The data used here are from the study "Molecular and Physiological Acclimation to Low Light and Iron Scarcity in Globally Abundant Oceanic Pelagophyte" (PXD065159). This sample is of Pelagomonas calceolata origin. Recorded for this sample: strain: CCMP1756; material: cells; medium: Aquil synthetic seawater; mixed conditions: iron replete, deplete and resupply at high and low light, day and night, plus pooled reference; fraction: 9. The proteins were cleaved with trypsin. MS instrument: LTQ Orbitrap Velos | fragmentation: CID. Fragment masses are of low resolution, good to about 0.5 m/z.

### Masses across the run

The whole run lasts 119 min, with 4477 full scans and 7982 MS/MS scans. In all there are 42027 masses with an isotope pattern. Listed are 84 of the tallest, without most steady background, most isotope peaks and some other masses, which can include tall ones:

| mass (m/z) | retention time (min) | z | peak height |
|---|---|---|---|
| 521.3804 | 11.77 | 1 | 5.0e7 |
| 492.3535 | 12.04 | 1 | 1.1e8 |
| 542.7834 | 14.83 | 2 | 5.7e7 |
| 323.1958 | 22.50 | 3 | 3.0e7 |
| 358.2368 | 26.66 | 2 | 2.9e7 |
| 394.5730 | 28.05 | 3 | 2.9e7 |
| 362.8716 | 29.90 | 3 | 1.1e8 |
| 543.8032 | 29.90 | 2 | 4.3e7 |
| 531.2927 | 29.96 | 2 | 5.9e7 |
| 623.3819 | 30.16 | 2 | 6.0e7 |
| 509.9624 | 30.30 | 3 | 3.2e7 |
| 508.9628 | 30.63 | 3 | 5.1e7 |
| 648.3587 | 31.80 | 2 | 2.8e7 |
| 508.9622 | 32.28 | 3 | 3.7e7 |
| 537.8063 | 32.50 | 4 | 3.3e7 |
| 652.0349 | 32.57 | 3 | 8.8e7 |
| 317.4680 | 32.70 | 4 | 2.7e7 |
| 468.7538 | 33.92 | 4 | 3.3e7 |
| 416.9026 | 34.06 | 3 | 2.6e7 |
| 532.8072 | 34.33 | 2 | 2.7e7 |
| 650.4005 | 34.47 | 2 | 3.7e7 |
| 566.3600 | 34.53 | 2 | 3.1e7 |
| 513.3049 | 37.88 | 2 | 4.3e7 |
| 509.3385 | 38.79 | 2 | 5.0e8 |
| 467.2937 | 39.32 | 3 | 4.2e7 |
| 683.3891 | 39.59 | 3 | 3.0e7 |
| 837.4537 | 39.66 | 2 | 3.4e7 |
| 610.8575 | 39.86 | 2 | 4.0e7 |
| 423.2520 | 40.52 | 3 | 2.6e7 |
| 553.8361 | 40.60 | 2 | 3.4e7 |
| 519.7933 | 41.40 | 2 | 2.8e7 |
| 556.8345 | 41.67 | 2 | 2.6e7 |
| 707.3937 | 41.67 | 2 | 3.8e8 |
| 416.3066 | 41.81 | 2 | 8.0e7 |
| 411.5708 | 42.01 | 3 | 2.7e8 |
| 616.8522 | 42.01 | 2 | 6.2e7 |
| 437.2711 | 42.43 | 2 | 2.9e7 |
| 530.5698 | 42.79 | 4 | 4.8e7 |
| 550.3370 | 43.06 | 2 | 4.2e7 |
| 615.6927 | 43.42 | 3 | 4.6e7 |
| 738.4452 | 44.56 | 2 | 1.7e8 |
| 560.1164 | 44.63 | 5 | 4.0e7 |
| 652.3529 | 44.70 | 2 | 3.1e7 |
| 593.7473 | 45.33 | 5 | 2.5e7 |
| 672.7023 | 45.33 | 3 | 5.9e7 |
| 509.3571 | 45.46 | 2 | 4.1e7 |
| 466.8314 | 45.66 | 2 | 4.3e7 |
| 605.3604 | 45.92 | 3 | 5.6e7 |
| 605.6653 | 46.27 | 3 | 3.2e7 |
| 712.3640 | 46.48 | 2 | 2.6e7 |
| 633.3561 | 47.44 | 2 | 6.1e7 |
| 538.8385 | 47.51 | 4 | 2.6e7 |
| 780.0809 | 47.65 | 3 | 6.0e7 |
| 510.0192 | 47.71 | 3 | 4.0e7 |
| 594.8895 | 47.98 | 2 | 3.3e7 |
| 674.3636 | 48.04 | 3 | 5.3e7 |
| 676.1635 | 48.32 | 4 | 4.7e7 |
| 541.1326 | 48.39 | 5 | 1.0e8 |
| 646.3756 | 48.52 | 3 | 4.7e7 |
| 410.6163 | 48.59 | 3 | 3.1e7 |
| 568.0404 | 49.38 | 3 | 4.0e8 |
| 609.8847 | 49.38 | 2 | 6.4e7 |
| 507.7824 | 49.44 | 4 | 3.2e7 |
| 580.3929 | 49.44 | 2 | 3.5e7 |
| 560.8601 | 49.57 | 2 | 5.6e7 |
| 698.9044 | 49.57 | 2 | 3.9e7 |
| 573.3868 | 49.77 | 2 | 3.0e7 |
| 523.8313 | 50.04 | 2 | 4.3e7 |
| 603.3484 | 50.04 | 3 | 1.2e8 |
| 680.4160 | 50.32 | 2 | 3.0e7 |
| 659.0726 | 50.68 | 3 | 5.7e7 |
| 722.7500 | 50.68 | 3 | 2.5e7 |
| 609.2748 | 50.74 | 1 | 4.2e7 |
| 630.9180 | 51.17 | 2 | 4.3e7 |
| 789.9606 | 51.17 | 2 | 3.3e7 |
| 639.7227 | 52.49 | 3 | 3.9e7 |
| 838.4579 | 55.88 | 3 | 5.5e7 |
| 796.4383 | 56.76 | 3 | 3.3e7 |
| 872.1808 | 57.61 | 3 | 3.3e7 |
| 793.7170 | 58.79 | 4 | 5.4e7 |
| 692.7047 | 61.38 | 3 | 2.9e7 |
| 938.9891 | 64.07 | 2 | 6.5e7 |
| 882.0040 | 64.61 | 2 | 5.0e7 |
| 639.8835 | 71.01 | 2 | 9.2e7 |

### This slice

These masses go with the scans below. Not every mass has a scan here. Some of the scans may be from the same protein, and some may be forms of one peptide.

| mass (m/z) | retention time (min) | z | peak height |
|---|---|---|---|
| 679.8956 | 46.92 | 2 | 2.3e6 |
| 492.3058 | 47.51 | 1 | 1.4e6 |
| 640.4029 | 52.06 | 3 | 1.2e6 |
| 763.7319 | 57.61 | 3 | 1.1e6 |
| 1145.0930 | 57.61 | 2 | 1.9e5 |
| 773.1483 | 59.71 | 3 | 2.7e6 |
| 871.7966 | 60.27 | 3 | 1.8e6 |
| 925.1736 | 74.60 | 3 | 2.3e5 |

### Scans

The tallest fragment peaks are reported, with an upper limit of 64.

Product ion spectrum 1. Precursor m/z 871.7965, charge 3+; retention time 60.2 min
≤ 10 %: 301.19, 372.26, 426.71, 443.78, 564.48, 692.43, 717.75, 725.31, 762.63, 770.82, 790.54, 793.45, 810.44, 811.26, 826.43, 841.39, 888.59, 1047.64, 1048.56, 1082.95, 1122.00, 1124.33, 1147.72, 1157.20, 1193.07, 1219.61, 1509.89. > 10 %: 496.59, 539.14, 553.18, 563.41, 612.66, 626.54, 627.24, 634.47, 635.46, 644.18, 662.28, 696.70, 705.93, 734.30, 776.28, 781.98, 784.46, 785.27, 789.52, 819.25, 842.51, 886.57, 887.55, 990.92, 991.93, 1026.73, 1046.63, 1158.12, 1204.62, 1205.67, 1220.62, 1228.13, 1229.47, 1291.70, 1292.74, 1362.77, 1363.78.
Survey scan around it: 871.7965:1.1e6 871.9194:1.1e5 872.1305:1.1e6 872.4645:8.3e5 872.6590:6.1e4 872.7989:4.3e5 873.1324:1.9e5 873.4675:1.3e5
Potential peptides:
#1 (+229.16)-AAFDK(+229.16)LFASGTC(+57.02)PPELTSSR	99%
Protein: MGS-like domain-containing protein (PCAL00307_LOCUS6265, A0A7S4E539)
Explained peaks: 301.19 b1 | 372.26 b2 | 443.78 y8^2 | 496.59 b5^2 | 553.18 b6^2 | 563.41 y5 | 564.48 y5 13C | 626.54 b7^2 | 634.47 b4 | 635.46 b4 13C | 662.28 b8^2 | 692.43 y6 | 734.30 b10^2 | 784.46 b11^2 | 789.52 y7 | 790.54 y7 13C | 886.57 y8 | 887.55 y8 13C | 990.92 y16^2 | 1046.63 y9 | 1047.64 y9 13C | 1082.95 b16^2 | 1122.00 y18^2 | 1124.33 b17-H2O^2 | 1147.72 y10 | 1157.20 y19^2 | 1204.62 y11 | 1205.67 y11 13C | 1220.62 b19^2 | 1291.70 y12 | 1292.74 y12 13C | 1362.77 y13 | 1363.78 y13 13C | 1509.89 y14

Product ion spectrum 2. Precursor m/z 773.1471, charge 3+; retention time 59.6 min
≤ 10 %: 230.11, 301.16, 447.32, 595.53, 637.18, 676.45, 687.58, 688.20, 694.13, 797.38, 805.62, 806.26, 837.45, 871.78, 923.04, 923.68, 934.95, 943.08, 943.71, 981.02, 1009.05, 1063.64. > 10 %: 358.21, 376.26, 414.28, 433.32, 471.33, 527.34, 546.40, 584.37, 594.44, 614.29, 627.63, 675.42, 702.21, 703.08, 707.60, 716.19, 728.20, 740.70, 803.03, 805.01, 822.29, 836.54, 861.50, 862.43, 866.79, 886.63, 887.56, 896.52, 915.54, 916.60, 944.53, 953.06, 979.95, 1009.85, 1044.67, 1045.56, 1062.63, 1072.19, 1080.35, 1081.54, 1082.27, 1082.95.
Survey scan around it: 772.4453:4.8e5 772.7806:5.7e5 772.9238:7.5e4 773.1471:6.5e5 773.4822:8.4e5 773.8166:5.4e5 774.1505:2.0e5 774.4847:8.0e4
Potential peptides:
#1 (+229.16)-ALLSVSDK(+229.16)TGLVELGK(+229.16)	99%
Protein: MGS-like domain-containing protein (PCAL00307_LOCUS6265, A0A7S4E539)
Explained peaks: 301.16 b1 | 358.21 y1-H2O | 376.26 y1 | 414.28 b2 | 433.32 y2 | 527.34 b3 | 546.40 y3 | 614.29 b4 | 637.18 b8^2 | 675.42 y4 | 676.45 y4 13C | 687.58 b9^2 | 702.21 y9^2 | 716.19 b10^2 | 803.03 y11^2 | 822.29 b12^2 | 886.63 b13^2 | 896.52 y13^2 | 915.54 b7 | 916.60 b7 13C | 943.08 b14^2 | 944.53 y7 | 953.06 y14^2 | 1009.05 y15^2 | 1045.56 y8

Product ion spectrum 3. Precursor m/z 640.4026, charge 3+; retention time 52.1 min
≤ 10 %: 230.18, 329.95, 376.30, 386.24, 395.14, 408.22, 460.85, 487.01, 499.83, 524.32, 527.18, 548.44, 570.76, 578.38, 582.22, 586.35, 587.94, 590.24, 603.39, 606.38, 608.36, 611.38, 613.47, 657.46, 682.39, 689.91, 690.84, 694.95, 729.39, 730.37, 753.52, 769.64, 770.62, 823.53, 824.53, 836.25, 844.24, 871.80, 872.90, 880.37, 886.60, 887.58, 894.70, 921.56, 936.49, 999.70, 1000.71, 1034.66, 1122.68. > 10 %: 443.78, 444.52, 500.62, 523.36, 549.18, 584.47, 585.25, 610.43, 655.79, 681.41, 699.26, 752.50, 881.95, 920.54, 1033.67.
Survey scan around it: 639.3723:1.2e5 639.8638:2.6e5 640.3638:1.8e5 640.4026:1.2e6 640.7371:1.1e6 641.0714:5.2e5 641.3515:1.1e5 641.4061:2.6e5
Potential peptides:
#1 (+229.16)-K(+229.16)ALDLPAAASFK(+229.16)	99%
Protein: MGS-like domain-containing protein (PCAL00307_LOCUS6265, A0A7S4E539)
Explained peaks: 376.30 y1 | 443.78 b4^2 | 460.85 y7^2 | 500.62 b5^2 | 523.36 y2 | 524.32 y2 13C | 549.18 b6^2 | 584.47 b7^2 | 610.43 y3 | 611.38 y3 13C | 655.79 b9^2 | 681.41 y4 | 682.39 y4 13C | 699.26 b10^2 | 752.50 y5 | 823.53 y6 | 824.53 y6 13C | 886.60 b4 | 887.58 b4 13C | 920.54 y7 | 921.56 y7 13C | 999.70 b5 | 1000.71 b5 13C | 1033.67 y8 | 1034.66 y8 13C

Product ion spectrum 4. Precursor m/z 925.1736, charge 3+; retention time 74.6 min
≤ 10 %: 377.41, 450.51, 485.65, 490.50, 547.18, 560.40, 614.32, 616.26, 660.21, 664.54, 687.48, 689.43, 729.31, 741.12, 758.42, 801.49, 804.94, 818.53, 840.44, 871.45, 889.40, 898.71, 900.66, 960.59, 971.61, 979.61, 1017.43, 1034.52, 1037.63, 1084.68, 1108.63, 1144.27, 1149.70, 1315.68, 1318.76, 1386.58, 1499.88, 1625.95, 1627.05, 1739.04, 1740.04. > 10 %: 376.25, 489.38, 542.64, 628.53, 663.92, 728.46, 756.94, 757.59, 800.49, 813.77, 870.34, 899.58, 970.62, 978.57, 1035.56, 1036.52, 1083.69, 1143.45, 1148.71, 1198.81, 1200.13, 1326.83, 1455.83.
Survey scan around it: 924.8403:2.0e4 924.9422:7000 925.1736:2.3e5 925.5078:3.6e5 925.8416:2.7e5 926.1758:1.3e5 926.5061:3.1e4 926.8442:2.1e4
Potential peptides:
#1 (+229.16)-ASLDALVALDGAEGLLGC(+57.02)EEALK(+229.16)	99%
Protein: RRM domain-containing protein (PECAL_2P27990, A0A8J2WV73)
Explained peaks: 376.25 y1 | 377.41 y1 13C | 489.38 y2 | 490.50 y2 13C | 560.40 y3 | 616.26 b4 | 628.53 b11^2 | 663.92 b12^2 | 687.48 b5 | 689.43 y4 | 728.46 b13^2 | 756.94 b14^2 | 800.49 b6 | 813.77 b15^2 | 818.53 y5 | 870.34 b16^2 | 898.71 b17^2 | 899.58 b7 | 900.66 b7 13C | 960.59 y6-H2O | 970.62 b8 | 971.61 b8 13C | 978.57 y6 | 979.61 y6 13C | 1035.56 y7 | 1036.52 y7 13C | 1083.69 b9 | 1084.68 b9 13C | 1143.45 b21^2 | 1148.71 y8 | 1149.70 y8 13C | 1198.81 b10 | 1318.76 y10 | 1326.83 b12 | 1455.83 b13 | 1625.95 b15 | 1627.05 b15 13C | 1739.04 b16 | 1740.04 b16 13C

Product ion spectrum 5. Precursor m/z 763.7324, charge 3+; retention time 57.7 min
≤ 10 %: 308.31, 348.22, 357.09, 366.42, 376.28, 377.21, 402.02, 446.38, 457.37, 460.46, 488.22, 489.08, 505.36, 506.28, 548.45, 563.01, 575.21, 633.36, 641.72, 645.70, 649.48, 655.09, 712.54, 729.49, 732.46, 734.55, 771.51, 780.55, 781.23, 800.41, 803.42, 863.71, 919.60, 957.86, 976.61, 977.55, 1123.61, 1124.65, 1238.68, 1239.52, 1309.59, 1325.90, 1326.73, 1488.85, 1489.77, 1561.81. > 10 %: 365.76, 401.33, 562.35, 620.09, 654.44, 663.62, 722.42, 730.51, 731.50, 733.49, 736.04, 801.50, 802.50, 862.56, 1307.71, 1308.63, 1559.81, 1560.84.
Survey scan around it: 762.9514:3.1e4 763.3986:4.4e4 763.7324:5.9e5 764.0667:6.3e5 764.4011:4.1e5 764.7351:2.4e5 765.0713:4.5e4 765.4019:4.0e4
Potential peptides:
#1 (+229.16)-VQYLEGGFDSYAPQEK(+229.16)	99%
Protein: MGS-like domain-containing protein (PCAL00307_LOCUS6265, A0A7S4E539)
Explained peaks: 365.76 y4^2 | 376.28 y1 | 377.21 y1 13C | 401.33 y5^2 | 457.37 b2 | 505.36 y2 | 506.28 y2 13C | 562.35 b8^2 | 620.09 b9^2 | 633.36 y3 | 654.44 b10-H2O^2 | 663.62 b10^2 | 712.54 y4-H2O | 730.51 y4 | 731.50 y4 13C | 733.49 b4 | 734.55 b4 13C | 736.04 b11-H2O^2 | 771.51 b12-H2O^2 | 780.55 b12^2 | 801.50 y5 | 802.50 y5 13C | 862.56 b5 | 863.71 b5 13C | 919.60 b6 | 976.61 b7 | 977.55 b7 13C | 1123.61 b8 | 1124.65 b8 13C | 1238.68 b9 | 1239.52 b9 13C | 1307.71 b10-H2O | 1308.63 b10-H2O 13C | 1488.85 b11 | 1489.77 b11 13C | 1559.81 b12 | 1560.84 b12 13C

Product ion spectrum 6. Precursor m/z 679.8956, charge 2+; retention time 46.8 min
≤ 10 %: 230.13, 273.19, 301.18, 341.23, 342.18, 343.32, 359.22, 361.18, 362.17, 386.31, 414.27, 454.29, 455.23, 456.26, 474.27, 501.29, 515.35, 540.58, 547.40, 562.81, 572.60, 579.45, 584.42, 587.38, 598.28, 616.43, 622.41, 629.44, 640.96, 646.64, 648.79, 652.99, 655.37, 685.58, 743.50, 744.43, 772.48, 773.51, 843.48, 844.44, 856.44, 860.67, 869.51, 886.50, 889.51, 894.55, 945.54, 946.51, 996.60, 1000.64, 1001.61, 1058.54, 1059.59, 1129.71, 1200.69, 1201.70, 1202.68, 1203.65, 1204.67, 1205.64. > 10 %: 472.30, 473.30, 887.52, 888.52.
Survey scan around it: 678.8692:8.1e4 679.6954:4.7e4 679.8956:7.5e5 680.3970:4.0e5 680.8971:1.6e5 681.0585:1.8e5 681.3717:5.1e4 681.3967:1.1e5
Potential peptides:
#1 (+229.16)-ALTTGVDLPSR	99%
Protein: Methyltransferase (PECAL_1P09200, A0A8J2WQ70)
Explained peaks: 273.19 a1 | 301.18 b1 | 341.23 y3-H2O | 342.18 y3-NH3 | 359.22 y3 | 386.31 a2 | 414.27 b2 | 454.29 y4-H2O | 472.30 y4 | 515.35 b3 | 587.38 y5 | 616.43 b4 | 655.37 b5-H2O | 743.50 y7 | 772.48 b6 | 773.51 b6 13C | 844.44 y8 | 869.51 b7-H2O | 887.52 b7 | 888.52 b7 13C | 945.54 y9 | 946.51 y9 13C | 1000.64 b8 | 1001.61 b8 13C | 1058.54 y10 | 1059.59 y10 13C

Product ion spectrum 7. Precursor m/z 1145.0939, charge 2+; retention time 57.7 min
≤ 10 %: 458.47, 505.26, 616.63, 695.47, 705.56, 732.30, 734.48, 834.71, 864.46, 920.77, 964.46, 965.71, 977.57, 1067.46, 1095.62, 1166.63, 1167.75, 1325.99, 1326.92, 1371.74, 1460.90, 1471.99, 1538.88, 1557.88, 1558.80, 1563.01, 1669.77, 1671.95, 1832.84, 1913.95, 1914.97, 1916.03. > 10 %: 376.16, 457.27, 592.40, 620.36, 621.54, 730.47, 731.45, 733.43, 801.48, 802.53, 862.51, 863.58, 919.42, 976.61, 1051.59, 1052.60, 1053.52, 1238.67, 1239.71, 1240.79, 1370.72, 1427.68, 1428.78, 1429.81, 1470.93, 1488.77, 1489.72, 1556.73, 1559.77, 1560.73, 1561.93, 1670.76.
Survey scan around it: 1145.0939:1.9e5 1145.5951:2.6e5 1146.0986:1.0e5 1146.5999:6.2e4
The same neutral mass as scan 5, at another charge and at about the same time. Shared peaks include scan 5's b7, b9, b11, b12, y1, y2, y4 and y5.
Potential peptides:
#1 (+229.16)-VQYLEGGFDSYAPQEK(+229.16)	99%
Protein: MGS-like domain-containing protein (PCAL00307_LOCUS6265, A0A7S4E539)
Explained peaks: 376.16 y1 | 457.27 b2 | 458.47 b2 13C | 505.26 y2 | 592.40 a3 | 620.36 b3 | 621.54 b3 13C | 730.47 y4 | 731.45 y4 13C | 733.43 b4 | 734.48 b4 13C | 801.48 y5 | 802.53 y5 13C | 862.51 b5 | 863.58 b5 13C | 919.42 b6 | 964.46 y6 | 976.61 b7 | 977.57 b7 13C | 1051.59 y7 | 1052.60 y7 13C | 1095.62 a8 | 1166.63 y8 | 1238.67 b9 | 1239.71 b9 13C | 1370.72 y10 | 1371.74 y10 13C | 1427.68 y11 | 1428.78 y11 13C | 1488.77 b11 | 1489.72 b11 13C | 1538.88 y12-H2O | 1556.73 y12 | 1557.88 y12 13C | 1559.77 b12 | 1560.73 b12 13C | 1669.77 y13 | 1832.84 y14 | 1913.95 b15 | 1914.97 b15 13C

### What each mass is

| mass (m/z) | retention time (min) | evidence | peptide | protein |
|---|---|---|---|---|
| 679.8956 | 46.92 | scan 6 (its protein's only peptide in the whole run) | (+229.16)-ALTTGVDLPSR | Methyltransferase (A0A8J2WQ70) (rests on one peptide) |
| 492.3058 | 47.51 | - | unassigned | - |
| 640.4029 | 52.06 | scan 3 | (+229.16)-K(+229.16)ALDLPAAASFK(+229.16) | MGS-like domain-containing protein (A0A7S4E539) |
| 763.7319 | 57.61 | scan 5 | (+229.16)-VQYLEGGFDSYAPQEK(+229.16) | MGS-like domain-containing protein (A0A7S4E539) |
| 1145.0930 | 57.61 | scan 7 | (+229.16)-VQYLEGGFDSYAPQEK(+229.16) | MGS-like domain-containing protein (A0A7S4E539) |
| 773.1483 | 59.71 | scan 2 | (+229.16)-ALLSVSDK(+229.16)TGLVELGK(+229.16) | MGS-like domain-containing protein (A0A7S4E539) |
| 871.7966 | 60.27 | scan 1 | (+229.16)-AAFDK(+229.16)LFASGTC(+57.02)PPELTSSR | MGS-like domain-containing protein (A0A7S4E539) |
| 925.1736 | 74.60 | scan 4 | (+229.16)-ASLDALVALDGAEGLLGC(+57.02)EEALK(+229.16) | RRM domain-containing protein (A0A8J2WV73) |

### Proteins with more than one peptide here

- Scans 1, 2, 3, 5 and 7: 4 peptides of MGS-like domain-containing protein (PCAL00307_LOCUS6265, A0A7S4E539). These scans cover residues 62-77, 321-332 and 557-592 of its 661 residues.